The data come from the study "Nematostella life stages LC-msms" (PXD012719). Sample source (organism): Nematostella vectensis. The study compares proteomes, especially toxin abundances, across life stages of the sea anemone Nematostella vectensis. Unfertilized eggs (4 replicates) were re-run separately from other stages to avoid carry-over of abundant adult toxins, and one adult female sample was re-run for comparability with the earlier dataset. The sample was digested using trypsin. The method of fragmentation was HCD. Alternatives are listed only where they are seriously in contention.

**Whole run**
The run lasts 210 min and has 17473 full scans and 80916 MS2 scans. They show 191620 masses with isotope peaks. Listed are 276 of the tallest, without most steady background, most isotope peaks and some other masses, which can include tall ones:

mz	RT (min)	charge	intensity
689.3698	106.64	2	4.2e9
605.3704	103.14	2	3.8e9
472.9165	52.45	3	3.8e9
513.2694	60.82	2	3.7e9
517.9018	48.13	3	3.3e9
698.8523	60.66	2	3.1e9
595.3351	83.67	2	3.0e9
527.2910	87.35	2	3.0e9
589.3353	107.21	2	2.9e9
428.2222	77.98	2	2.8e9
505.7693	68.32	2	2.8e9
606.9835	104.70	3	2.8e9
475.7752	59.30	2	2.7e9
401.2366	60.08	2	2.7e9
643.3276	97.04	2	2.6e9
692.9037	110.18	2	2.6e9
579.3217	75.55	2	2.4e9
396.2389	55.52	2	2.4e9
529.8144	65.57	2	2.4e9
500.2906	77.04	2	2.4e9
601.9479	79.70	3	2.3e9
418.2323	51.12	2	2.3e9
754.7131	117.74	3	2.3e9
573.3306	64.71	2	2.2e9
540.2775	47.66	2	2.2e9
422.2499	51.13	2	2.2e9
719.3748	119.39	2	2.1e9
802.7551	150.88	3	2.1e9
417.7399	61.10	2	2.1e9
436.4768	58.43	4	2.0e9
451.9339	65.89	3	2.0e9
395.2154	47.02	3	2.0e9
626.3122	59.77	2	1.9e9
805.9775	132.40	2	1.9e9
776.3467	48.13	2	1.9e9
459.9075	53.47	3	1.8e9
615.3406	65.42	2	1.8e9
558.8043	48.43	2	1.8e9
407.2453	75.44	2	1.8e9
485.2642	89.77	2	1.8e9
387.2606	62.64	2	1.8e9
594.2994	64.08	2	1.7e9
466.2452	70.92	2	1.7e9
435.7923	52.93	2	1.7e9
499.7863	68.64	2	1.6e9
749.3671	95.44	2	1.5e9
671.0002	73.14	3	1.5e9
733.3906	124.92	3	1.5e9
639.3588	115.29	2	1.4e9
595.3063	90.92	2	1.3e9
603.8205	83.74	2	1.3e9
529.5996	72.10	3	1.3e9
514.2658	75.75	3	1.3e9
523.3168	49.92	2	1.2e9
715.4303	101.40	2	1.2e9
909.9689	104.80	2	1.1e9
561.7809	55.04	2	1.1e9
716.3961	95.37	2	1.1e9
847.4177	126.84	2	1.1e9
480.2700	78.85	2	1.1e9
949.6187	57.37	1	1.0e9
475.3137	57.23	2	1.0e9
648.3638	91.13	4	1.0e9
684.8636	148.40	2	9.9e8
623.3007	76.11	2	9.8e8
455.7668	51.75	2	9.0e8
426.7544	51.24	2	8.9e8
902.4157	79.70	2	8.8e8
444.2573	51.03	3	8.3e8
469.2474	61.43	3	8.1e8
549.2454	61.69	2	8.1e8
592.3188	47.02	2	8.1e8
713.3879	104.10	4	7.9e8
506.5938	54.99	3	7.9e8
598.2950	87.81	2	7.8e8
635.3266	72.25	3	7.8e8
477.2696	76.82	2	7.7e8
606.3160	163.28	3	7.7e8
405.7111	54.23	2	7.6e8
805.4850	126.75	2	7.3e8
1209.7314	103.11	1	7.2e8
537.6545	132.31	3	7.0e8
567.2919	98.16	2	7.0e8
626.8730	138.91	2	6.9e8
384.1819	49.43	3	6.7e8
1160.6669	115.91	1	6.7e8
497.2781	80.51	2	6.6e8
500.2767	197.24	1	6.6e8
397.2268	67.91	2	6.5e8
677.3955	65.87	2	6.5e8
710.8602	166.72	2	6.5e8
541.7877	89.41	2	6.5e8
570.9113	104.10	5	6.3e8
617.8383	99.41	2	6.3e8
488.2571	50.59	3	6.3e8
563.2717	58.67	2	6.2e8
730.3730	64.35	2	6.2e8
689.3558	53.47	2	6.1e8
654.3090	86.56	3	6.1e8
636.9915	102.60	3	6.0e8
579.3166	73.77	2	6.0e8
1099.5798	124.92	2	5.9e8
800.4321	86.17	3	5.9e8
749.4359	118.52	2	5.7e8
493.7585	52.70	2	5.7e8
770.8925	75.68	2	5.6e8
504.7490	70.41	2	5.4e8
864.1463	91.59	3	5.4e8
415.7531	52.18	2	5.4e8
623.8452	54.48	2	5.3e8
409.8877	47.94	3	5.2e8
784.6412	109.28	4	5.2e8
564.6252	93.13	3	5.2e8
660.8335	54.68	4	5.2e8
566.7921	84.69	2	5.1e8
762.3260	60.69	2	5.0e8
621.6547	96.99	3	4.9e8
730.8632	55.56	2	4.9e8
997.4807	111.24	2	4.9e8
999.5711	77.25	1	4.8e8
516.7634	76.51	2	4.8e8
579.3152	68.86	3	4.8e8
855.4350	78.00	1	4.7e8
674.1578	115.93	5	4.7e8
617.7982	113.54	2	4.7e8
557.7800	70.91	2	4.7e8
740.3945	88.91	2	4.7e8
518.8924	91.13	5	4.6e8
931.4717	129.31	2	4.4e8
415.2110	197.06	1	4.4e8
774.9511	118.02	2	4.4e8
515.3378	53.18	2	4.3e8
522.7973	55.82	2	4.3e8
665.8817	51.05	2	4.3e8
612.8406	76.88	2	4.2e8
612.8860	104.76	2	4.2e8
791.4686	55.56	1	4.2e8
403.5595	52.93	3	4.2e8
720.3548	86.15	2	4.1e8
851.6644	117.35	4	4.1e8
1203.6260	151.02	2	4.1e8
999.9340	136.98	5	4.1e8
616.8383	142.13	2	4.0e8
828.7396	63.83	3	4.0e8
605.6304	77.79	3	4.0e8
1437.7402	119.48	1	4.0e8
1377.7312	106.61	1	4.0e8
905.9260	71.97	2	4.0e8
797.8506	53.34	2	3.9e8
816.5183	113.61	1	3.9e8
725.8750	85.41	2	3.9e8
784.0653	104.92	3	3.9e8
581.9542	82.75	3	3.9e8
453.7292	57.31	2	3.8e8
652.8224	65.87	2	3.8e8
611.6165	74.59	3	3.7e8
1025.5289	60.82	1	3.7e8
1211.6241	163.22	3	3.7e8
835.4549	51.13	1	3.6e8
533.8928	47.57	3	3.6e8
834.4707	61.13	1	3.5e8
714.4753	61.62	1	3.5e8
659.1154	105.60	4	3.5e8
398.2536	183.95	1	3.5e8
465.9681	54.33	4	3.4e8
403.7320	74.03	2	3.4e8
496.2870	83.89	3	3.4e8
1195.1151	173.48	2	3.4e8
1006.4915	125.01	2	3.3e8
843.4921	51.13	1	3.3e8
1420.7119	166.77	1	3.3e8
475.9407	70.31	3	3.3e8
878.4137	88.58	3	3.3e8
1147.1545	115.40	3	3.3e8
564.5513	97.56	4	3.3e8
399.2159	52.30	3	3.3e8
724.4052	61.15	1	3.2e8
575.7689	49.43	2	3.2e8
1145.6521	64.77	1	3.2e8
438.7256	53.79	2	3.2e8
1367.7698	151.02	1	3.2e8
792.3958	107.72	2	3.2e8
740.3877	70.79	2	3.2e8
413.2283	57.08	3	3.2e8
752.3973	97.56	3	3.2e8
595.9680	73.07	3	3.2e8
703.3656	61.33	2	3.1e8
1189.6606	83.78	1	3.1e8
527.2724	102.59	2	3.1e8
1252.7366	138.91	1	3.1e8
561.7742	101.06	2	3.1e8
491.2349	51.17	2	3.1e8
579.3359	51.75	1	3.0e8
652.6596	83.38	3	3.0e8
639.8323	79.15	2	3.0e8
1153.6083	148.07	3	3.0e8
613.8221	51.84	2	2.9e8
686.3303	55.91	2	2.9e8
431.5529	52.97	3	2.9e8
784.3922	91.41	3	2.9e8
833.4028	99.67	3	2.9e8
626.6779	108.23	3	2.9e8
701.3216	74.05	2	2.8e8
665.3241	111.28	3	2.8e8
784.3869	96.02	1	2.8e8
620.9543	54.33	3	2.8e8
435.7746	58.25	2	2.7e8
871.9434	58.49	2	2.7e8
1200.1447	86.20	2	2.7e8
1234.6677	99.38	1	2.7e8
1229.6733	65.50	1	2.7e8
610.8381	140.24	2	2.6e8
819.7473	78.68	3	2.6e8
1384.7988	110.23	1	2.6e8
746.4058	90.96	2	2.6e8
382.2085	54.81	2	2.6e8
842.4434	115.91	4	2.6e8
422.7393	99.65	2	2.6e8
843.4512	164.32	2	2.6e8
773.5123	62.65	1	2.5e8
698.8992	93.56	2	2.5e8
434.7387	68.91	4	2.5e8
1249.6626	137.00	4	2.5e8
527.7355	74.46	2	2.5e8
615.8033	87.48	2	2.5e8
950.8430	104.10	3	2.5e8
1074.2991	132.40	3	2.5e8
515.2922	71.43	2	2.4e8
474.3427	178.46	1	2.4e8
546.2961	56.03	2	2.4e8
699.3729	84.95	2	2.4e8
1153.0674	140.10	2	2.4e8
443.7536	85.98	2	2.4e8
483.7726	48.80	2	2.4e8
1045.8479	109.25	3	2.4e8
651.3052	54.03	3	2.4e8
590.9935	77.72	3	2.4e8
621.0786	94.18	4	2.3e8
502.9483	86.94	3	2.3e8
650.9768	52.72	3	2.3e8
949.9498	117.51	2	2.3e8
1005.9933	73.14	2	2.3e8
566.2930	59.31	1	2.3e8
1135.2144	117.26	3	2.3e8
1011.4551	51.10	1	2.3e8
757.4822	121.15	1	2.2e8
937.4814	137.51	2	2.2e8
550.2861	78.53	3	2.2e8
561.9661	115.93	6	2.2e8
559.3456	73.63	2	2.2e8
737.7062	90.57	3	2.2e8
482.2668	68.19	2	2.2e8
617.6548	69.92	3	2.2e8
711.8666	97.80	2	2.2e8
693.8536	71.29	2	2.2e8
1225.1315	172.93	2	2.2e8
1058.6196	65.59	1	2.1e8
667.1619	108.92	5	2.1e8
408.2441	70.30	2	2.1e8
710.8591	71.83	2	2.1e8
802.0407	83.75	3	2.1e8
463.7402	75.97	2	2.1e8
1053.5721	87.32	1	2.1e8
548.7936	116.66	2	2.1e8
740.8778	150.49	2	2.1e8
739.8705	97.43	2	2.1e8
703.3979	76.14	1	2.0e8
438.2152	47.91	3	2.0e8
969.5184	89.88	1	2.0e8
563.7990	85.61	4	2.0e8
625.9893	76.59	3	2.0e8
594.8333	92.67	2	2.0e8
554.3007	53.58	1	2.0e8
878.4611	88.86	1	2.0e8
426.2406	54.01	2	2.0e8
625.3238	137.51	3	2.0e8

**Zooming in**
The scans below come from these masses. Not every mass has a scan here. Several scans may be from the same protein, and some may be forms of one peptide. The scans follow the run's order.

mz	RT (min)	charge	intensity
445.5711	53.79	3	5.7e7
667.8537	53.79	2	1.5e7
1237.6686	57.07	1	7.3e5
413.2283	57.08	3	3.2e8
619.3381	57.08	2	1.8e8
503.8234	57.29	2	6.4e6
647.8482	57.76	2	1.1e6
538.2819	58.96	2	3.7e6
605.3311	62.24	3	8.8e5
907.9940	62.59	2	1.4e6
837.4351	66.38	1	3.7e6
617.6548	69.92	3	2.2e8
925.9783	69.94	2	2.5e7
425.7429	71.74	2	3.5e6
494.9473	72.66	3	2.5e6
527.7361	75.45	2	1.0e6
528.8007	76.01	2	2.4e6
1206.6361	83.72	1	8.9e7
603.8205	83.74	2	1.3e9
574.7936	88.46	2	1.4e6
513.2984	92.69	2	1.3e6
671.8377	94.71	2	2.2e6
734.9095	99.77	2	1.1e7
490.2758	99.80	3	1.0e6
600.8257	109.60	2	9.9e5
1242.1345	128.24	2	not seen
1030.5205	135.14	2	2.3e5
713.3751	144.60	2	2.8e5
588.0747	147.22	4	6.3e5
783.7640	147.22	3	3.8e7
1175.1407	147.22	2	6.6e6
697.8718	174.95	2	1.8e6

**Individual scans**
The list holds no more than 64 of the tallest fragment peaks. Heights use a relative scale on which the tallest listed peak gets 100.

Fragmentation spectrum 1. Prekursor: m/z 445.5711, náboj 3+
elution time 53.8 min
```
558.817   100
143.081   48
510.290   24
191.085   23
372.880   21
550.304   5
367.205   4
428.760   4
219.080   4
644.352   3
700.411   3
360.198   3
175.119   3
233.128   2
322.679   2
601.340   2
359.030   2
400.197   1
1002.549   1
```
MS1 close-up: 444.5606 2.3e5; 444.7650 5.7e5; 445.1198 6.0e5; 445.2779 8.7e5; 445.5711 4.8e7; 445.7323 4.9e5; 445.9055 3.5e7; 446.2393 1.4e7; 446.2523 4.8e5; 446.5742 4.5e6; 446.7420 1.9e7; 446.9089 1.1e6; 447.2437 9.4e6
Peptide candidates: {"SMPYRVQIQGR": "99%"}
Protein: Vitellogenin (NEMVEDRAFT_v1g205229, A7S177)
Annotated peaks: 558.817 y9++ | 510.290 y8++ | 191.085 a2 | 372.880 y9+++ | 550.304 y9-NH3++ | 428.760 y7++ | 219.080 b2 | 644.352 internal PYRVQ | 700.411 y6 | 360.198 y3 | 175.119 y1 | 601.340 y5 | 1002.549 y8-NH3

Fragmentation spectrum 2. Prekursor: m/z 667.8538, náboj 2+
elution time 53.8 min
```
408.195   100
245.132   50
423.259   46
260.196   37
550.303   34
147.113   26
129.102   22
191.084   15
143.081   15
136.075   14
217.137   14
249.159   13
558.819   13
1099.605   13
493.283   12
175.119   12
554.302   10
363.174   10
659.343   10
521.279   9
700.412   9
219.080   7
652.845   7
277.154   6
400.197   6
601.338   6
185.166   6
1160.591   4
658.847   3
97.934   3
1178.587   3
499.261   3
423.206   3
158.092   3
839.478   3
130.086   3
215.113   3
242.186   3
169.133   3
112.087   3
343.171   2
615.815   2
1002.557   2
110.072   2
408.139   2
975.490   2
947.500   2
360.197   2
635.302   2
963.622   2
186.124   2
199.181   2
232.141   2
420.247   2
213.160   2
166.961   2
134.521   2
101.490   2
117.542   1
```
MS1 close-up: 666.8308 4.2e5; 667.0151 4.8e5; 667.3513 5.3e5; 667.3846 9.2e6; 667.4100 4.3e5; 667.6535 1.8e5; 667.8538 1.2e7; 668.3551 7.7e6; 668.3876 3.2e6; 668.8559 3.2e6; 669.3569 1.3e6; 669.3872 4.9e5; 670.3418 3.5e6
The same neutral mass as scan 1, in a different charge state and at about the same time. Shared peaks include scan 1's b2, y1, y3, y5, y6 and y9++.
Peptide candidates: {"SMPYRVQIQGR": "99%"}
Protein: Vitellogenin (NEMVEDRAFT_v1g205229, A7S177)
Annotated peaks: 550.303 y9-NH3++ | 191.084 a2 | 136.075 immonium Y | 558.819 y9++ | 1099.605 y9-NH3 | 175.119 y1 | 659.343 precursor-NH3++ | 700.412 y6 | 219.080 b2 | 601.338 y5 | 1160.591 b10 | 658.847 precursor-H2O++ | 423.206 b7-NH3++ | 158.092 y1-NH3 | 839.478 y7-NH3 | 215.113 y2-NH3 | 112.087 immonium R-NH3 | 343.171 y3-NH3 | 1002.557 y8-NH3 | 360.197 y3 | 635.302 b5 | 232.141 y2 | 420.247 y7-NH3++

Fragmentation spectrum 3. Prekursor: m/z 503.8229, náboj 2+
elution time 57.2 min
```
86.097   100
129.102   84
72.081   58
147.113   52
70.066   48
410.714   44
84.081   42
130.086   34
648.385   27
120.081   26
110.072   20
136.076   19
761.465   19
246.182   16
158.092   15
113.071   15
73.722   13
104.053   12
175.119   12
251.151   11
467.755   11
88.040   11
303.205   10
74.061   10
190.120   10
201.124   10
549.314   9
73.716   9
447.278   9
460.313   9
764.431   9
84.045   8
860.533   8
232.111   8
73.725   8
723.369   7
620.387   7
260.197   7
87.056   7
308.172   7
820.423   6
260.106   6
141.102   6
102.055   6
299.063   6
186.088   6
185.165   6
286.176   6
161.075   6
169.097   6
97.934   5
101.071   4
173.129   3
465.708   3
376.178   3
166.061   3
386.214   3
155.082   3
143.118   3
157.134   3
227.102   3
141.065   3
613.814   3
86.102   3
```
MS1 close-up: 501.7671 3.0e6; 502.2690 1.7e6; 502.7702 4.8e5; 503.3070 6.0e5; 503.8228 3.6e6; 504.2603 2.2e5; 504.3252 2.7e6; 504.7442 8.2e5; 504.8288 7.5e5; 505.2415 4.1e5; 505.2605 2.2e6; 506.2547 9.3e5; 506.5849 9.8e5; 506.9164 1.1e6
Peptide candidates: {"LH[Carbamidomethyl]LQVIVK": "55%", "something unlisted": "45%"}
Protein: Vitellogenin (NEMVEDRAFT_v1g205229, A7S177), if the peptide is right
Annotated peaks: 86.097 immonium L/I | 129.102 y1-H2O | 72.081 immonium V | 147.113 y1 | 84.081 immonium K-NH3 | 130.086 y1-NH3 | 648.385 b5 | 110.072 immonium H | 761.465 b6 | 246.182 y2 | 549.314 b4 | 447.278 y7++ | 84.045 immonium Q-NH3 | 860.533 b7 | 620.387 a5 | 308.172 b2 | 101.071 immonium Q

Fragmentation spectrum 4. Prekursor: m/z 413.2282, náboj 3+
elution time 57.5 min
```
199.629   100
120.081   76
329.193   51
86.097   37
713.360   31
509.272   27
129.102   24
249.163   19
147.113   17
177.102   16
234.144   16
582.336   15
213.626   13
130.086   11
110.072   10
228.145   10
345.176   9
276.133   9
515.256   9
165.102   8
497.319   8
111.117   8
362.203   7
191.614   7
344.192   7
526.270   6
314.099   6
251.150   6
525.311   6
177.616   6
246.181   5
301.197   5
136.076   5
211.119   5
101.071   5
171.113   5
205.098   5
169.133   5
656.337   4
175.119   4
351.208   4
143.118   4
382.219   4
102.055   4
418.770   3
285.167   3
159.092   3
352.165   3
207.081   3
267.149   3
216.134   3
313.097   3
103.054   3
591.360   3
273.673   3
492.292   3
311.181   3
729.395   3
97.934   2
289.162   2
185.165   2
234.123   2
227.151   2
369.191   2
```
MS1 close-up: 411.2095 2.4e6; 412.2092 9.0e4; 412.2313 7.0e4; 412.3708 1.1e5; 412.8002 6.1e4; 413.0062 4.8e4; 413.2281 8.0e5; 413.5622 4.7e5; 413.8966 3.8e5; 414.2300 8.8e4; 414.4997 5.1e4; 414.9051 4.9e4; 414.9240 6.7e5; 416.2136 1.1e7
Peptide candidates: {"ARTPVGFFQSK": "99%"}
Protein: Vitellogenin (NEMVEDRAFT_v1g205229, A7S177)
Annotated peaks: 120.081 immonium F | 329.193 b3 | 713.360 y6 | 509.272 y4 | 129.102 y1-H2O | 147.113 y1 | 177.102 internal GF-CO | 234.144 y2 | 582.336 b6 | 213.626 b4++ | 130.086 y1-NH3 | 228.145 b2 | 345.176 y3-NH3 | 276.133 internal FQ | 165.102 b3++ | 497.319 a5 | 362.203 y3 | 344.192 y3-H2O | 525.311 b5 | 301.197 a3 | 211.119 b2-NH3 | 101.071 immonium Q | 205.098 internal GF | 656.337 y5 | 352.165 internal GFF | 216.134 y2-H2O | 311.181 b3-H2O

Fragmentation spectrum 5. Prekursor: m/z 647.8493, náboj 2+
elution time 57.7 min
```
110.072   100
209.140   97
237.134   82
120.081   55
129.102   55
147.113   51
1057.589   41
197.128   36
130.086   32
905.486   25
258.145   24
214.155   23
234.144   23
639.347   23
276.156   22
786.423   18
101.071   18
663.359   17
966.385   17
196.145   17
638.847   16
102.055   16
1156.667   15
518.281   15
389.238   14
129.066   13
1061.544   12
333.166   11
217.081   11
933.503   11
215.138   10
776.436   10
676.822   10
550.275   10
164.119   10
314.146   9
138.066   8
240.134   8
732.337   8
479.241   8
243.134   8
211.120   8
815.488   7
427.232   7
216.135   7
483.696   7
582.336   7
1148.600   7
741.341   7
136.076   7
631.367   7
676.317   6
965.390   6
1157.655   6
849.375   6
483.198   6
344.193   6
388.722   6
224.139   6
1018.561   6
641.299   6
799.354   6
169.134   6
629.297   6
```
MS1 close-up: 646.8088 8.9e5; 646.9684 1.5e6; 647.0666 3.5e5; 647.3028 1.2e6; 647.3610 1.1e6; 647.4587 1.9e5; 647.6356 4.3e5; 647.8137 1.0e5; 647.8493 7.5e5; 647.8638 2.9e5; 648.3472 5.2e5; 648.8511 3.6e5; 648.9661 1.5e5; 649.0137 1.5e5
Peptide candidates: no peptide assigned

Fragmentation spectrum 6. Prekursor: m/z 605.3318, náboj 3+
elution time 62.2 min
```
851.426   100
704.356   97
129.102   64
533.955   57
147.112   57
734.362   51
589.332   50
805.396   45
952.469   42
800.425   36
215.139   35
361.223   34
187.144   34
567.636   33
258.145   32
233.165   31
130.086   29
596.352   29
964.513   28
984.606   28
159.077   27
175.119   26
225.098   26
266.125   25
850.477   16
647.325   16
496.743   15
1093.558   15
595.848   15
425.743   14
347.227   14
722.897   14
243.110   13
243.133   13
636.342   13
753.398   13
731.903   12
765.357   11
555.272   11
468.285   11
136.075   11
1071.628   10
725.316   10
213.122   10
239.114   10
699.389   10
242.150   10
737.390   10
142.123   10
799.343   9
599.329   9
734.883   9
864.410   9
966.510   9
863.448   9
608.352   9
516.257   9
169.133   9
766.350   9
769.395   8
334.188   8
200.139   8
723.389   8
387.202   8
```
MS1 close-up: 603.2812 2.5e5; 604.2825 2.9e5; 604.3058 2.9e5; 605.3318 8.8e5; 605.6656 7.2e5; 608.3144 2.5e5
Peptide candidates: {"LTHQKLELFDNQSIK": "99%"}
Protein: Vitellogenin (NEMVEDRAFT_v1g205229, A7S177)
Annotated peaks: 851.426 y7 | 704.356 y6 | 129.102 y1-H2O | 533.955 y13+++ | 147.112 y1 | 589.332 y5 | 800.425 y13++ | 215.139 b2 | 361.223 b6++ | 187.144 a2 | 567.636 y14+++ | 130.086 y1-NH3 | 964.513 y8 | 266.125 internal HQ | 850.477 b7 | 1093.558 y9 | 425.743 b7++ | 347.227 y3 | 722.897 y12-H2O++ | 243.110 internal NQ | 243.133 internal LE | 731.903 y12++ | 239.114 internal TH | 599.329 precursor-H2O+++ | 608.352 b5 | 769.395 b13-NH3++ | 334.188 b3-H2O | 723.389 y12-NH3++

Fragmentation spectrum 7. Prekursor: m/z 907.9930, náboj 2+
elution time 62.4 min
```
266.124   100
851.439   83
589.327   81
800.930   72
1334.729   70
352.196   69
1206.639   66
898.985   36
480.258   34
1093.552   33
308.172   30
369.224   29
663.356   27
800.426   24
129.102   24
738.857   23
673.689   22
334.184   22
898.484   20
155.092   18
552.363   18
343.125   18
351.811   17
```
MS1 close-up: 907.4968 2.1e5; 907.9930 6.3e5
Peptide candidates: {"LTHQKLELFDNQSIK with an M+1 precursor": "99%"}
Protein: Vitellogenin (NEMVEDRAFT_v1g205229, A7S177)
Annotated peaks: 266.124 internal HQ | 851.439 y7 | 589.327 y5 | 800.930 y13++ M+1 | 1334.729 y11 | 352.196 b3 | 1206.639 y10 | 898.985 precursor-NH3++ | 480.258 b4 | 1093.552 y9 | 800.426 y13++ | 129.102 y1-H2O | 334.184 b3-H2O | 898.484 precursor-H2O++

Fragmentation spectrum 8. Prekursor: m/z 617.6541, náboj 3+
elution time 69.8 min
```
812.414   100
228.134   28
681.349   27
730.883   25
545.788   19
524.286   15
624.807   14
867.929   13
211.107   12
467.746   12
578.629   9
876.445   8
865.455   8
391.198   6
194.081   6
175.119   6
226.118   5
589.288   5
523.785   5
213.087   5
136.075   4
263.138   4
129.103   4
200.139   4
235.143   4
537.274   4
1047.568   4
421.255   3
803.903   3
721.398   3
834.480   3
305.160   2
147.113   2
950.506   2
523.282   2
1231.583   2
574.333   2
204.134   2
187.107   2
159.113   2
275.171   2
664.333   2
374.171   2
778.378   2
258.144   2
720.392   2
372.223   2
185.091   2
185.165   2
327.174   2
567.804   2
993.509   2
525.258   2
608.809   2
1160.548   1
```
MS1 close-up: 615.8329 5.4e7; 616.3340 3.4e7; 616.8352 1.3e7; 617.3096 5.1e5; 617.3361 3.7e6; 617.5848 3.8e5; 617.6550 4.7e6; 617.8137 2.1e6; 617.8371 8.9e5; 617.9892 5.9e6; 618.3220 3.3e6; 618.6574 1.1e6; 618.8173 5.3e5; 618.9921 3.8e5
Peptide candidates: {"VQYVLAQDRNNEVFR": "99%"}
Protein: Vitellogenin (NEMVEDRAFT_v1g205229, A7S177)
Annotated peaks: 812.414 y13++ | 228.134 b2 | 681.349 y11++ | 730.883 y12++ | 624.807 y10++ | 867.929 y14-NH3++ | 211.107 b2-NH3 | 467.746 y7++ | 876.445 y14++ | 391.198 b3 | 175.119 y1 | 589.288 y9++ | 136.075 immonium Y | 263.138 internal YV | 200.139 a2 | 235.143 internal YV-CO | 421.255 y3 | 803.903 y13-NH3++ | 305.160 y2-NH3 | 1231.583 y10-NH3 | 374.171 b3-NH3 | 778.378 y6 | 525.258 y8++ | 1160.548 y9-NH3

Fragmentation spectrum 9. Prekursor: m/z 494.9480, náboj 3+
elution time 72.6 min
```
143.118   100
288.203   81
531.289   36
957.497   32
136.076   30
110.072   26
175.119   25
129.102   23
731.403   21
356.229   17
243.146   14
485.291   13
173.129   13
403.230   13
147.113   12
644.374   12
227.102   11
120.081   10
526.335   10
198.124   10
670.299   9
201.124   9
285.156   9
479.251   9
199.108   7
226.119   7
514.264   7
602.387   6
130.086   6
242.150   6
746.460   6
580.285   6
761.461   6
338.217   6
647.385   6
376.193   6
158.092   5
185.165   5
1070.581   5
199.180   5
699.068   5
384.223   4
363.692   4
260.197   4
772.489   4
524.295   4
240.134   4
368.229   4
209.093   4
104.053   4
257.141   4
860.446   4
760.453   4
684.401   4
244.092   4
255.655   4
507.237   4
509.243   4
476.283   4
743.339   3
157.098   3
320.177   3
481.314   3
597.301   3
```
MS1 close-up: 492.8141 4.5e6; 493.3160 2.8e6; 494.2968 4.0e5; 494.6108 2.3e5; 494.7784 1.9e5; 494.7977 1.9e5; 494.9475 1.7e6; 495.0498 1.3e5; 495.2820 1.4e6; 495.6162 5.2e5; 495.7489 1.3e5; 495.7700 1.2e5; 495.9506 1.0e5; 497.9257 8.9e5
Peptide candidates: {"[Carbamidomethyl]-INKLPESLQDIR": "70%", "something unlisted": "30%"}
Protein: Vitellogenin (NEMVEDRAFT_v1g205229, A7S177), if the peptide is right
Annotated peaks: 143.118 a1 | 288.203 y2 | 531.289 y4 | 957.497 y8 | 175.119 y1 | 731.403 y6 | 356.229 internal NKL | 243.146 internal NK | 173.129 internal SL-CO | 403.230 y3 | 644.374 y5 | 227.102 internal PE | 526.335 b4 | 198.124 b3-H2O++ | 670.299 internal PESLQD | 201.124 internal SL | 285.156 b2 | 479.251 y8++ | 199.108 internal PE-CO | 514.264 y4-NH3 | 242.150 internal LQ | 158.092 y1-NH3 | 1070.581 y9 | 209.093 internal PE-H2O | 257.141 y4-H2O++ | 860.446 y7 | 244.092 internal QD

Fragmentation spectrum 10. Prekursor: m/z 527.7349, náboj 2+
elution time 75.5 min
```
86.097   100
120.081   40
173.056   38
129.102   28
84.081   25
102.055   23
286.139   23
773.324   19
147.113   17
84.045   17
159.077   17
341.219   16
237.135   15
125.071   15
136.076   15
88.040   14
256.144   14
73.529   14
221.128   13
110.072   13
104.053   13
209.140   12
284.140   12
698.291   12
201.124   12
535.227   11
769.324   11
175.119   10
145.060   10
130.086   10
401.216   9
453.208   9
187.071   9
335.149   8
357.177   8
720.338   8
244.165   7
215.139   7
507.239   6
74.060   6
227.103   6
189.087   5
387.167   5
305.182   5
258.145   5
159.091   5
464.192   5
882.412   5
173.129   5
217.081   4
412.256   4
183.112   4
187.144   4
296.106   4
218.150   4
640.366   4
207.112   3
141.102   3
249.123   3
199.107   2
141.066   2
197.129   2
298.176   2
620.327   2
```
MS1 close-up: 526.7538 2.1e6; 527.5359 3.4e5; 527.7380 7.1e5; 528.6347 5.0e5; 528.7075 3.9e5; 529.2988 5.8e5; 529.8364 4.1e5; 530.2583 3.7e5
Peptide candidates: {"[Carbamyl]-ELAYAEC[Carbamidomethyl]R": "90%"}
Protein: Vitellogenin (NEMVEDRAFT_v1g205229, A7S177)
Annotated peaks: 86.097 immonium L/I | 173.056 b1 | 102.055 immonium E | 286.139 b2 | 84.045 immonium E-H2O | 136.076 immonium Y | 698.291 y5 | 535.227 y4 | 769.324 y6 | 175.119 y1 | 145.060 a1 | 335.149 y2 | 357.177 b3 | 258.145 a2 | 464.192 y3 | 882.412 y7

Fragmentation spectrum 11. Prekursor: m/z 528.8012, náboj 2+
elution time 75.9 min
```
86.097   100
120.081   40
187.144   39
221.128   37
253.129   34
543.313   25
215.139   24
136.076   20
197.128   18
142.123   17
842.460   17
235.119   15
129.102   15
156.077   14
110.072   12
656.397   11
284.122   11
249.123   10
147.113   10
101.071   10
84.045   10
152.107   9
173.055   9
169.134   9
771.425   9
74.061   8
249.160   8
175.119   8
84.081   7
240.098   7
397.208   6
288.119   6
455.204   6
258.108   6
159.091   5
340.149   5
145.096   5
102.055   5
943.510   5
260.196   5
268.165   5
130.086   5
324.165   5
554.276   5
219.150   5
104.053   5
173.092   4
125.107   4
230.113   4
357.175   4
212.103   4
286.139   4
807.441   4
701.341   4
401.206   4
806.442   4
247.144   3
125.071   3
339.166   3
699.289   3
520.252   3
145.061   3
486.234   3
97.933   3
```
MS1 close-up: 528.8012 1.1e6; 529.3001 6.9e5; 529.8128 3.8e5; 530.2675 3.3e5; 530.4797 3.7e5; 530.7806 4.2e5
Peptide candidates: {"LTADLPE[Carbamidomethyl]LK": "75%", "something unlisted": "25%"}
Protein: Vitellogenin (NEMVEDRAFT_v1g205229, A7S177), if the peptide is right
Annotated peaks: 86.097 immonium L/I | 187.144 a2 | 543.313 y4 | 215.139 b2 | 197.128 b2-H2O | 842.460 y7 | 129.102 y1-H2O | 656.397 y5 | 147.113 y1 | 771.425 y6 | 74.061 immonium T | 84.081 immonium K-NH3 | 397.208 internal LPE[Carbamidomethyl] | 288.119 internal TAD | 943.510 y8 | 260.196 y2 | 268.165 b3-H2O | 130.086 y1-NH3 | 401.206 b4

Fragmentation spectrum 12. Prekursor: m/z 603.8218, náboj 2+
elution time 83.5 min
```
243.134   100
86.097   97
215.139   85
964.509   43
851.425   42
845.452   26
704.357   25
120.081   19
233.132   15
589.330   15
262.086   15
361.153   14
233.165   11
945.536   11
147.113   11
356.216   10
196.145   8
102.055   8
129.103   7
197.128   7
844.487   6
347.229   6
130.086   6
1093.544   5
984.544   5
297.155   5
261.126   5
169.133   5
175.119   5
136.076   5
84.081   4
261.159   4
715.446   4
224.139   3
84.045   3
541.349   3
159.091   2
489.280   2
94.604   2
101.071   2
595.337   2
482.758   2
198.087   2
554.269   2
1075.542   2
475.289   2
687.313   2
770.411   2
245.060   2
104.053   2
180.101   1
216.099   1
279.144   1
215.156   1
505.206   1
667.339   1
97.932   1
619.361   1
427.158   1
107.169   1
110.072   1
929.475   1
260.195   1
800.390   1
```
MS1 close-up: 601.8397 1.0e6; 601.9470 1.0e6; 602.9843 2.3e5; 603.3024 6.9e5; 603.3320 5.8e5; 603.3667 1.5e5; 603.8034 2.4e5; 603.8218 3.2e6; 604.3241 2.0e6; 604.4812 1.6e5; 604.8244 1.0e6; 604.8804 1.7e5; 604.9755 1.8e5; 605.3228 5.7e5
Compared with scan 6, the neutral mass is about 607.34 Da lighter. Recurring here: that scan's y1, y3, y5, y6, y7, y8 and y9. Moved by the same mass: that scan's b7 to 243.134 (b2 here).
Peptide candidates: {"LELFDNQSIK": "99%"}
Protein: Vitellogenin (NEMVEDRAFT_v1g205229, A7S177)
Annotated peaks: 243.134 b2 | 86.097 immonium L/I | 215.139 a2 | 964.509 y8 | 851.425 y7 | 704.357 y6 | 120.081 immonium F | 589.330 y5 | 233.165 internal LF-CO | 147.113 y1 | 356.216 b3 | 102.055 immonium E | 129.103 y1-H2O | 347.229 y3 | 130.086 y1-NH3 | 1093.544 y9 | 84.081 immonium K-NH3 | 261.159 internal LF | 84.045 immonium E-H2O | 101.071 immonium Q | 482.758 y8++ | 198.087 internal QS-H2O | 1075.542 y9-H2O | 475.289 y4 | 216.099 internal QS | 505.206 internal FDNQ | 260.195 y2

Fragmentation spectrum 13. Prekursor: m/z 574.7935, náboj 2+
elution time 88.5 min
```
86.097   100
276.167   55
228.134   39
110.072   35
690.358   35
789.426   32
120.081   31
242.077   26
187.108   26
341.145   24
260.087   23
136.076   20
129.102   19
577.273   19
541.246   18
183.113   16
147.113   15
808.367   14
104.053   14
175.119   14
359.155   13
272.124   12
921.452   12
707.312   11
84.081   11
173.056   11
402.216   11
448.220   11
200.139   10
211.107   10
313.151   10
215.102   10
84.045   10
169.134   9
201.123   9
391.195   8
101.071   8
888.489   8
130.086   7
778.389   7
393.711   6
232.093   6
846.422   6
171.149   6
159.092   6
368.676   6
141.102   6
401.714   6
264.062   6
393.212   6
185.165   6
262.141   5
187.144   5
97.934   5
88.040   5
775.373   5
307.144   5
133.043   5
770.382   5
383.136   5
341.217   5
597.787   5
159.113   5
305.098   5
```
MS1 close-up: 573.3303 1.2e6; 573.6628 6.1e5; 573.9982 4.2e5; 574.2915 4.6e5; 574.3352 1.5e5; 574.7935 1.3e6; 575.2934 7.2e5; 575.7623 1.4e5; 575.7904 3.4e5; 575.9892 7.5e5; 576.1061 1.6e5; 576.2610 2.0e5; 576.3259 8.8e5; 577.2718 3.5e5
Peptide candidates: {"LNLTC[Carbamidomethyl]VWDK": "95%"}
Protein: Vitellogenin (NEMVEDRAFT_v1g205229, A7S177)
Annotated peaks: 86.097 immonium L/I | 228.134 b2 | 129.102 y1-H2O | 147.113 y1 | 808.367 y6 | 921.452 y7 | 707.312 y5 | 84.081 immonium K-NH3 | 448.220 y3 | 200.139 a2 | 211.107 b2-NH3 | 130.086 y1-NH3 | 159.092 immonium W | 262.141 y2 | 88.040 immonium D | 133.043 immonium C(cam) | 341.217 b3
Probably mixed in: DGSVVLWDTR, charge 2, m/z 574.29; its peaks: 173.056 b2 | 175.119 y1 | 260.087 b3 | 276.167 y2 | 359.155 b4 | 391.195 y3 | 577.273 y4 | 690.358 y5 | 789.426 y6 | 888.489 y7

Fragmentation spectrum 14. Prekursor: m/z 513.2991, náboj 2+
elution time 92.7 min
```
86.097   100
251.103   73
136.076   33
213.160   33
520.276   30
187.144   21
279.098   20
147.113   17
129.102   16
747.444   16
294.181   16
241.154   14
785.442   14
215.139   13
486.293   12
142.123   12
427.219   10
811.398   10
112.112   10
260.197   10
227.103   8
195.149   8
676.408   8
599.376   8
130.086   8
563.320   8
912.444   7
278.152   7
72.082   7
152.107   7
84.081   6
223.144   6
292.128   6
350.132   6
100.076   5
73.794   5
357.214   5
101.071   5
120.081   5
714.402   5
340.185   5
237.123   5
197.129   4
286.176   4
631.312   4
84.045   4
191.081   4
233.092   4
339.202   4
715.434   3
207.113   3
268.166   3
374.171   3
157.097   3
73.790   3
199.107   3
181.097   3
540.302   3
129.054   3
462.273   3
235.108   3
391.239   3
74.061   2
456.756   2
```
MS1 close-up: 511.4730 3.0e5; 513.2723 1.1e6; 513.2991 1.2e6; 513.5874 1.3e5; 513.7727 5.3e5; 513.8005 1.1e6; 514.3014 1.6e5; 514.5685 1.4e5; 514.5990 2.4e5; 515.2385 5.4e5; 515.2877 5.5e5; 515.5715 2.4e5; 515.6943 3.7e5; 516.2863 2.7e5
Peptide candidates: {"[Delta:H(2)C(2)]-LTADLPELK": "75%", "something unlisted": "25%"}
Protein: Vitellogenin (NEMVEDRAFT_v1g205229, A7S177), if the peptide is right
Annotated peaks: 86.097 immonium L/I | 213.160 a2 | 147.113 y1 | 129.102 y1-H2O | 294.181 b3-H2O | 241.154 b2 | 785.442 y7 | 486.293 y4 | 427.219 b4 | 112.112 a1 | 260.197 y2 | 599.376 y5 | 130.086 y1-NH3 | 84.081 immonium K-NH3 | 223.144 b2-H2O | 714.402 y6 | 340.185 internal LPE | 84.045 immonium E-H2O | 540.302 b5 | 74.061 immonium T

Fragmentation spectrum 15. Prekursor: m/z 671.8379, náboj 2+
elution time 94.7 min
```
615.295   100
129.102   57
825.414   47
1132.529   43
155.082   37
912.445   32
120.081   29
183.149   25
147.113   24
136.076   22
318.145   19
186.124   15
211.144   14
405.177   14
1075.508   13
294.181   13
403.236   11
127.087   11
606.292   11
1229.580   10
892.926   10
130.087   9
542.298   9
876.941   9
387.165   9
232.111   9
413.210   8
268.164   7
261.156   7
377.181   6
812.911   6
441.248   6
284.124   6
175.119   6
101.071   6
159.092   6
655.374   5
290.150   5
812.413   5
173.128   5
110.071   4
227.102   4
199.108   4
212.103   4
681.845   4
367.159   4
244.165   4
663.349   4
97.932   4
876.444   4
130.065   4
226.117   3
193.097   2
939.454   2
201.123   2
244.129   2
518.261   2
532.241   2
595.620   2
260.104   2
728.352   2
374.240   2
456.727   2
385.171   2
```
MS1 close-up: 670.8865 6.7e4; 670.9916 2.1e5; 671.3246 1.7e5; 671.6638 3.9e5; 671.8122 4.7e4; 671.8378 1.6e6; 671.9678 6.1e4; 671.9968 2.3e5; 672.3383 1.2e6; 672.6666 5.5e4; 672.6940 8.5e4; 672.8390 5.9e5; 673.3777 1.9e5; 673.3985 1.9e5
Peptide candidates: {"LPGYSPE[Carbamidomethyl]TFFK": "75%", "something unlisted": "25%"}
Protein: Vitellogenin (NEMVEDRAFT_v1g205229, A7S177), if the peptide is right
Annotated peaks: 615.295 y10++ | 129.102 y1-H2O | 825.414 y6 | 1132.529 y9 | 155.082 internal PG | 912.445 y7 | 120.081 immonium F | 183.149 a2 | 147.113 y1 | 136.076 immonium Y | 318.145 internal PGY | 211.144 b2 | 405.177 internal PGYS | 1075.508 y8 | 294.181 y2 | 127.087 internal PG-CO | 606.292 y10-H2O++ | 1229.580 y10 | 130.087 y1-NH3 | 542.298 y4 | 413.210 y6++ | 268.164 b3 | 441.248 y3 | 284.124 internal PE[Carbamidomethyl] | 367.159 internal PE[Carbamidomethyl]T-H2O | 518.261 b5 | 532.241 internal PE[Carbamidomethyl]TF | 456.727 y7++ | 385.171 internal PE[Carbamidomethyl]T

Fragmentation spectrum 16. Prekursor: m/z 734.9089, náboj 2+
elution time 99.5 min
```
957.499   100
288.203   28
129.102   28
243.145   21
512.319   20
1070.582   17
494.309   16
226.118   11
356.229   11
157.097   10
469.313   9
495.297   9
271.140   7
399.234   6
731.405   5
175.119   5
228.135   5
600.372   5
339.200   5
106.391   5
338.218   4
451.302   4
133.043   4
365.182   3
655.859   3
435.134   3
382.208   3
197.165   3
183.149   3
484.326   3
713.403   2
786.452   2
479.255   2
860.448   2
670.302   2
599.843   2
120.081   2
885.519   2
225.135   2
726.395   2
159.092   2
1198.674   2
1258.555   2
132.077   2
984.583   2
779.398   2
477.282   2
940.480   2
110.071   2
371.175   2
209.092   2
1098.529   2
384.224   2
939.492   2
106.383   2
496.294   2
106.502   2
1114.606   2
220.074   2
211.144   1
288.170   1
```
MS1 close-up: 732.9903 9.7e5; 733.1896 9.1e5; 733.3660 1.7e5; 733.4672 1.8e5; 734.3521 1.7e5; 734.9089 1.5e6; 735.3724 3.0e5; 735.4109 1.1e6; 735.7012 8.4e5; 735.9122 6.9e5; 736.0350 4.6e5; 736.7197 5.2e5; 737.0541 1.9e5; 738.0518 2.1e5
Peptide candidates: {"[Carbamyl]-INKLPESLQDIR": "85%", "something unlisted": "15%"}
Protein: Vitellogenin (NEMVEDRAFT_v1g205229, A7S177)
Annotated peaks: 957.499 y8 | 288.203 y2 | 129.102 a1 | 243.145 a2 | 512.319 b4 | 1070.582 y9 | 494.309 b4-H2O | 356.229 internal NKL | 157.097 b1 | 495.297 b4-NH3 | 271.140 b2 | 399.234 b3 | 731.405 y6 | 175.119 y1 | 382.208 b3-NH3 | 183.149 internal LP-CO | 484.326 a4 | 479.255 y8++ | 860.448 y7 | 670.302 internal PESLQD | 599.843 y10++ | 726.395 precursor-NH3++ | 1198.674 y10 | 940.480 y8-NH3 | 939.492 y8-H2O | 211.144 internal LP

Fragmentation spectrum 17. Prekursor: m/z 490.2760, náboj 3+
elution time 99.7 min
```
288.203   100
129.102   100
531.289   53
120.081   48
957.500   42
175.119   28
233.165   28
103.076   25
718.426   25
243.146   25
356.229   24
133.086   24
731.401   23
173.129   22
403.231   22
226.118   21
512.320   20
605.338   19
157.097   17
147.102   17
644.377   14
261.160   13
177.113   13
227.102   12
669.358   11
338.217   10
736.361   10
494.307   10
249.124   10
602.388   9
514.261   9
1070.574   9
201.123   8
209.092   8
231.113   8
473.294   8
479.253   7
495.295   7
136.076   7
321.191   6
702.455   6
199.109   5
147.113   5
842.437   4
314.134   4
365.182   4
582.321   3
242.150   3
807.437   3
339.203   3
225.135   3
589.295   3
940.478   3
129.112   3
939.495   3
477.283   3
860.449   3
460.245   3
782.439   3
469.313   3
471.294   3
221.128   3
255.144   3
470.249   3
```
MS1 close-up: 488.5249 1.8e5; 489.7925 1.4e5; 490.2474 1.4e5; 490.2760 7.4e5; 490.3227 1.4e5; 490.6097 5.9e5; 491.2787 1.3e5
The same neutral mass as scan 16, in a different charge state and at about the same time. Recurring here: scan 16's b1, b4, y1, y2, y6, y7, y8 and y8++.
Peptide candidates: {"[Carbamyl]-INKLPESLQDIR": "70%", "something unlisted": "30%"}
Protein: Vitellogenin (NEMVEDRAFT_v1g205229, A7S177), if the peptide is right
Annotated peaks: 288.203 y2 | 129.102 a1 | 531.289 y4 | 957.500 y8 | 175.119 y1 | 243.146 a2 | 356.229 internal NKL | 731.401 y6 | 173.129 internal SL-CO | 403.231 y3 | 512.320 b4 | 157.097 b1 | 644.377 y5 | 227.102 internal PE | 494.307 b4-H2O | 514.261 y4-NH3 | 201.123 internal SL | 209.092 internal PE-H2O | 479.253 y8++ | 495.295 b4-NH3 | 199.109 internal PE-CO | 842.437 y7-H2O | 314.134 internal PES | 242.150 internal LQ | 807.437 b7-H2O | 940.478 y8-NH3 | 129.112 immonium R | 939.495 y8-H2O | 860.449 y7 | 470.249 y8-H2O++

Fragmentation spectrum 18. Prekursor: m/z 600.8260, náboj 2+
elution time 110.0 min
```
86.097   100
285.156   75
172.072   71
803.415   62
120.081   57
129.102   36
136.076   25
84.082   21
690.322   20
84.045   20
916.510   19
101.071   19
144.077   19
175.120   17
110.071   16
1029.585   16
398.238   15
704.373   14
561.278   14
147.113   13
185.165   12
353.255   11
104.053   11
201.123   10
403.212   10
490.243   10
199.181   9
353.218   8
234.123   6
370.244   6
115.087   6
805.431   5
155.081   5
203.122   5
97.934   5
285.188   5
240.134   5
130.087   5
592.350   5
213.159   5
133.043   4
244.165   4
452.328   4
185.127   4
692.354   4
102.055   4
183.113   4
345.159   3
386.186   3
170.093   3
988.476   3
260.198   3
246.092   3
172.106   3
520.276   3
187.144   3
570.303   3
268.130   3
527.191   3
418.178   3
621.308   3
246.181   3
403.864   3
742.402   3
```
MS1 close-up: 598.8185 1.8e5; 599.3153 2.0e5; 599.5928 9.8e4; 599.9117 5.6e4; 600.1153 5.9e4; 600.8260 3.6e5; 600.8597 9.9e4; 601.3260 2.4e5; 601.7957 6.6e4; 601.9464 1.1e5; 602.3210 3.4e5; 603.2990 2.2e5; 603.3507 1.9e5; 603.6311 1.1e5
Peptide candidates: {"[Carbamyl]-QLIIEASPMR": "90%"}
Protein: Vitellogenin (NEMVEDRAFT_v1g205229, A7S177)
Annotated peaks: 86.097 immonium L/I | 285.156 b2 | 172.072 b1 | 803.415 y7 | 690.322 y6 | 84.045 immonium E-H2O | 916.510 y8 | 101.071 immonium Q | 144.077 a1 | 175.120 y1 | 1029.585 y9 | 398.238 b3 | 561.278 y5 | 104.053 immonium M | 403.212 y3 | 490.243 y4 | 370.244 a3 | 102.055 immonium E | 386.186 y3-NH3 | 268.130 b2-NH3

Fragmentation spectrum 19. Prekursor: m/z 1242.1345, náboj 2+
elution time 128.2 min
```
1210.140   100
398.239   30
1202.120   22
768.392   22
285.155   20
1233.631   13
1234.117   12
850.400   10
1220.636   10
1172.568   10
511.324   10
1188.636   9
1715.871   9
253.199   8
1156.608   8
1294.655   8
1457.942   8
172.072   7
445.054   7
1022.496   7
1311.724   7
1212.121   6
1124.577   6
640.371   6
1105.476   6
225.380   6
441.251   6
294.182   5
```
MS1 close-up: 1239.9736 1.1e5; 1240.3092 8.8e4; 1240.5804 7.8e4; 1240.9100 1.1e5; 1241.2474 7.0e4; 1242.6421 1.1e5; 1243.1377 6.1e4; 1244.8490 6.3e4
Peptide candidates: {"[Carbamyl]-QLIIEASPM[Oxidation]RLPGYSPETFFK": "35%", "something unlisted": "65%"}
Protein: Vitellogenin (NEMVEDRAFT_v1g205229, A7S177), if the peptide is right
Annotated peaks: 1210.140 precursor-CH4SO++ | 398.239 b3 | 768.392 y6 | 285.155 b2 | 1233.631 precursor-NH3++ | 1172.568 y10 | 511.324 b4 | 1715.871 b15 | 1156.608 y20++ | 172.072 b1 | 1311.724 b11 | 640.371 b5 | 441.251 y3 | 294.182 y2

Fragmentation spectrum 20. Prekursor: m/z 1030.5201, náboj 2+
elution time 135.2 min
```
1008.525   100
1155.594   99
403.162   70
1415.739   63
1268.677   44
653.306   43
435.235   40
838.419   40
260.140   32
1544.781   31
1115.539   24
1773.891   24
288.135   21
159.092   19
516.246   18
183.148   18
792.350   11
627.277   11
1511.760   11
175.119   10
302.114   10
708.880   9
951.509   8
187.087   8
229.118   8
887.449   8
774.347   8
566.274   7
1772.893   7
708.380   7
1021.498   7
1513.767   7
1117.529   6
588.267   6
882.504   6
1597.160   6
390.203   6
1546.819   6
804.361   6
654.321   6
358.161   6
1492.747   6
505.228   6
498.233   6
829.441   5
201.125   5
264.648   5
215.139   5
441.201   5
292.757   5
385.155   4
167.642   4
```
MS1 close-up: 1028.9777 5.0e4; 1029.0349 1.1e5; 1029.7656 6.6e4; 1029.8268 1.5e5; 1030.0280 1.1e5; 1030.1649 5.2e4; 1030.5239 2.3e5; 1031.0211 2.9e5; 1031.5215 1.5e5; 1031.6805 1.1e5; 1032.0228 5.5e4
Peptide candidates: {"TWDLEFLFGIK[Carbamidomethyl]SMPYR": "90%"}
Protein: Vitellogenin (NEMVEDRAFT_v1g205229, A7S177)
Annotated peaks: 1008.525 y8 | 1155.594 y9 | 403.162 b3 | 1415.739 y11 | 1268.677 y10 | 653.306 y5 | 435.235 y3 | 838.419 y6 | 260.140 a2 | 1544.781 y12 | 288.135 b2 | 159.092 immonium W | 516.246 b4 | 792.350 b6 | 627.277 b5-H2O | 175.119 y1 | 302.114 internal WD | 708.880 y11++ M+1 | 951.509 y7 | 229.118 internal DL | 774.347 b6-H2O | 566.274 y4 | 1772.893 y14 | 708.380 y11++ | 1021.498 precursor-H2O++ | 390.203 internal LEF | 358.161 internal DLE | 505.228 internal DLEF | 498.233 b4-H2O | 829.441 y13++ | 201.125 internal DL-CO | 385.155 b3-H2O

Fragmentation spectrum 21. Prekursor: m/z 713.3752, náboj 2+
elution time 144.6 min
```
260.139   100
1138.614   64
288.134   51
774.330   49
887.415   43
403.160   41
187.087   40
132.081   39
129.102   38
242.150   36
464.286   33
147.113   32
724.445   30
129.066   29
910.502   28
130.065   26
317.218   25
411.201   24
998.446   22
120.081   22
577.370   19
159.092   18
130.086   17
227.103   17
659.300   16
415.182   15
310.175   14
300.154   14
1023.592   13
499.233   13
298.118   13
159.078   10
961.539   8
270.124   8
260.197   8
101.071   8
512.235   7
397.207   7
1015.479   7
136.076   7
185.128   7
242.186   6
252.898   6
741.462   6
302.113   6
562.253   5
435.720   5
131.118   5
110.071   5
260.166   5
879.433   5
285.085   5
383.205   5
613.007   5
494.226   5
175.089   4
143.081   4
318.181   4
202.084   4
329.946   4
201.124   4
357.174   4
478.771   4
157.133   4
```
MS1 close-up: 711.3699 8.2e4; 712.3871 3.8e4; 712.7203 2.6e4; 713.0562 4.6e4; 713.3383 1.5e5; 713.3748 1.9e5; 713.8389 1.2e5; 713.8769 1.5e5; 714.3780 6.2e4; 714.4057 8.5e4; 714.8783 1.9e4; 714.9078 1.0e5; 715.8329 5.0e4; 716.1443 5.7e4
Against scan 20, the neutral mass is about 634.29 Da lighter. The peaks in common include that scan's b2 and b3. Moved by the same mass: scan 20's y7 to 317.218 (y3 here), y12 to 910.502 (y7 here), y14 to 1138.614 (y9 here).
Peptide candidates: {"TWDLE[Carbamidomethyl]FLFGIK": "90%"}
Protein: Vitellogenin (NEMVEDRAFT_v1g205229, A7S177)
Annotated peaks: 260.139 a2 | 1138.614 y9 | 288.134 b2 | 403.160 b3 | 129.102 y1-H2O | 464.286 y4 | 147.113 y1 | 724.445 y6 | 910.502 y7 | 317.218 y3 | 120.081 immonium F | 577.370 y5 | 159.092 immonium W | 130.086 y1-NH3 | 415.182 internal DLE[Carbamidomethyl] | 300.154 internal LE[Carbamidomethyl] | 1023.592 y8 | 270.124 b2-H2O | 260.197 y2 | 242.186 y2-H2O | 302.113 internal WD | 562.253 internal DLE[Carbamidomethyl]F | 318.181 internal LFG

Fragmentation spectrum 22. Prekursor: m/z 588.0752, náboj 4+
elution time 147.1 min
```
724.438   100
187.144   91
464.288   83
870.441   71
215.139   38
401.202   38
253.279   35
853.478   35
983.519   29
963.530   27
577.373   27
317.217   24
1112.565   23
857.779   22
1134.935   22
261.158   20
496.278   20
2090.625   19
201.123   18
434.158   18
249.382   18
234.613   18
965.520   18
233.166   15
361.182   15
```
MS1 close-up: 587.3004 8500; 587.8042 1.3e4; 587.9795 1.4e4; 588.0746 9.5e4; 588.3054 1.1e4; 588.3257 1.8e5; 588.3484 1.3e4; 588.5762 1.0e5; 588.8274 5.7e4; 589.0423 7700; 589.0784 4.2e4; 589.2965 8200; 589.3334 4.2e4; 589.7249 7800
Compared with scan 21, this peptide measures about 923.54 Da heavier. The peaks in common include that scan's y3, y4, y5 and y6.
Peptide candidates: {"LTADLPELKTWDLEFLFGIK": "90%"}
Protein: Vitellogenin (NEMVEDRAFT_v1g205229, A7S177)
Annotated peaks: 724.438 y6 | 187.144 a2 | 464.288 y4 | 215.139 b2 | 401.202 b4 | 853.478 b8 | 577.373 y5 | 317.217 y3 | 261.158 internal FL | 496.278 b5-H2O | 233.166 internal FL-CO

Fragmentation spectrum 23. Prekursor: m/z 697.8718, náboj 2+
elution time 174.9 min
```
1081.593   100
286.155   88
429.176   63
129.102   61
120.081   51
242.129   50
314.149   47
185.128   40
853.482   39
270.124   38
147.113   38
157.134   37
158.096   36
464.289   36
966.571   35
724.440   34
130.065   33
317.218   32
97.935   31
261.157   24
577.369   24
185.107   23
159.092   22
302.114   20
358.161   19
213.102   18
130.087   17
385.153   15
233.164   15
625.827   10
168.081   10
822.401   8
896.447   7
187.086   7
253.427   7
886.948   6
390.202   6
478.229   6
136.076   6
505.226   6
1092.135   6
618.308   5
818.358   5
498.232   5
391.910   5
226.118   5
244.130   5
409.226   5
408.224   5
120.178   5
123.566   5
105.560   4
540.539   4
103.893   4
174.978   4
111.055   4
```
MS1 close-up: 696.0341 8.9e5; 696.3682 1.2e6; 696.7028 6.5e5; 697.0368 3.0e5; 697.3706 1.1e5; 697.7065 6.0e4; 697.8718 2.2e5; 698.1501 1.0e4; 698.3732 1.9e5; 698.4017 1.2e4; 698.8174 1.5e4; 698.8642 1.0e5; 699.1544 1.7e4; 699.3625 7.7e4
Against scan 21, the neutral mass is about 31.01 Da lighter. Recurring here: that scan's y1, y3, y4, y5 and y6.
Peptide candidates: {"[Delta:H(2)C(2)]-TWDLEFLFGIK": "75%", "something unlisted": "25%"}
Protein: Vitellogenin (NEMVEDRAFT_v1g205229, A7S177), if the peptide is right
Annotated peaks: 1081.593 y9 | 286.155 a2 | 429.176 b3 | 129.102 y1-H2O | 120.081 immonium F | 314.149 b2 | 853.482 y7 | 147.113 y1 | 464.289 y4 | 966.571 y8 | 724.440 y6 | 317.218 y3 | 261.157 internal FL | 577.369 y5 | 159.092 immonium W | 302.114 internal WD | 358.161 internal DLE | 130.087 y1-NH3 | 233.164 internal FL-CO | 625.827 y10-NH3++ | 390.202 internal LEF | 505.226 internal DLEF

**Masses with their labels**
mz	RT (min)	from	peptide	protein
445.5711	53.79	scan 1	SMPYRVQIQGR	Vitellogenin (A7S177)
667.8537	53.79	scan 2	SMPYRVQIQGR	Vitellogenin (A7S177)
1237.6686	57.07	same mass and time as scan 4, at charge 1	ARTPVGFFQSK	Vitellogenin (A7S177)
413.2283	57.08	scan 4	ARTPVGFFQSK	Vitellogenin (A7S177)
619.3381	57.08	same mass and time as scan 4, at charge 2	ARTPVGFFQSK	Vitellogenin (A7S177)
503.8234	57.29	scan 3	LH[Carbamidomethyl]LQVIVK (uncertain)	Vitellogenin (A7S177), if the peptide is right
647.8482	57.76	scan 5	unknown	-
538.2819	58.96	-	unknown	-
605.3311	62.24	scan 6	LTHQKLELFDNQSIK	Vitellogenin (A7S177)
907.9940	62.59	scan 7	LTHQKLELFDNQSIK with an M+1 precursor	Vitellogenin (A7S177)
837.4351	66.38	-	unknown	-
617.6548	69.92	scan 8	VQYVLAQDRNNEVFR	Vitellogenin (A7S177)
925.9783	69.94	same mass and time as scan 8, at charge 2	VQYVLAQDRNNEVFR	Vitellogenin (A7S177)
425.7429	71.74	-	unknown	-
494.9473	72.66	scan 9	[Carbamidomethyl]-INKLPESLQDIR (uncertain)	Vitellogenin (A7S177), if the peptide is right
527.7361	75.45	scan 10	[Carbamyl]-ELAYAEC[Carbamidomethyl]R	Vitellogenin (A7S177)
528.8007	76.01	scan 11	LTADLPE[Carbamidomethyl]LK (uncertain)	Vitellogenin (A7S177), if the peptide is right
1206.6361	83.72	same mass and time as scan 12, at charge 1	LELFDNQSIK	Vitellogenin (A7S177)
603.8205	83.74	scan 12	LELFDNQSIK	Vitellogenin (A7S177)
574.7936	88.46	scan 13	LNLTC[Carbamidomethyl]VWDK	Vitellogenin (A7S177)
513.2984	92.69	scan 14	[Delta:H(2)C(2)]-LTADLPELK (uncertain)	Vitellogenin (A7S177), if the peptide is right
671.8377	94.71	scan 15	LPGYSPE[Carbamidomethyl]TFFK (uncertain)	Vitellogenin (A7S177), if the peptide is right
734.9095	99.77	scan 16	[Carbamyl]-INKLPESLQDIR	Vitellogenin (A7S177)
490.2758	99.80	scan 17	[Carbamyl]-INKLPESLQDIR (uncertain)	Vitellogenin (A7S177), if the peptide is right
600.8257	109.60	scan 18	[Carbamyl]-QLIIEASPMR	Vitellogenin (A7S177)
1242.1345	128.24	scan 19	[Carbamyl]-QLIIEASPM[Oxidation]RLPGYSPETFFK (only a guess)	Vitellogenin (A7S177), if the peptide is right
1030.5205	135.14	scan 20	TWDLEFLFGIK[Carbamidomethyl]SMPYR	Vitellogenin (A7S177)
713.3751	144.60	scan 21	TWDLE[Carbamidomethyl]FLFGIK	Vitellogenin (A7S177)
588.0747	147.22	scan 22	LTADLPELKTWDLEFLFGIK	Vitellogenin (A7S177)
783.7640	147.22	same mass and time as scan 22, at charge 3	LTADLPELKTWDLEFLFGIK	Vitellogenin (A7S177)
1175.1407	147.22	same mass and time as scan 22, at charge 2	LTADLPELKTWDLEFLFGIK	Vitellogenin (A7S177)
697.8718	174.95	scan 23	[Delta:H(2)C(2)]-TWDLEFLFGIK (uncertain)	Vitellogenin (A7S177), if the peptide is right

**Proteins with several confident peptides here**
- Scans 1, 2, 4, 6, 7, 8, 10, 12, 13, 16, 18, 20, 21 and 22: 12 peptides of Vitellogenin (NEMVEDRAFT_v1g205229, A7S177). These scans cover residues 1163-1172, 1184-1214, 1223-1231, 1284-1294, 1302-1336 and 1345-1359 of its 1488 residues. Scans 3, 9, 11, 14, 15, 17, 19 and 23 may belong here too.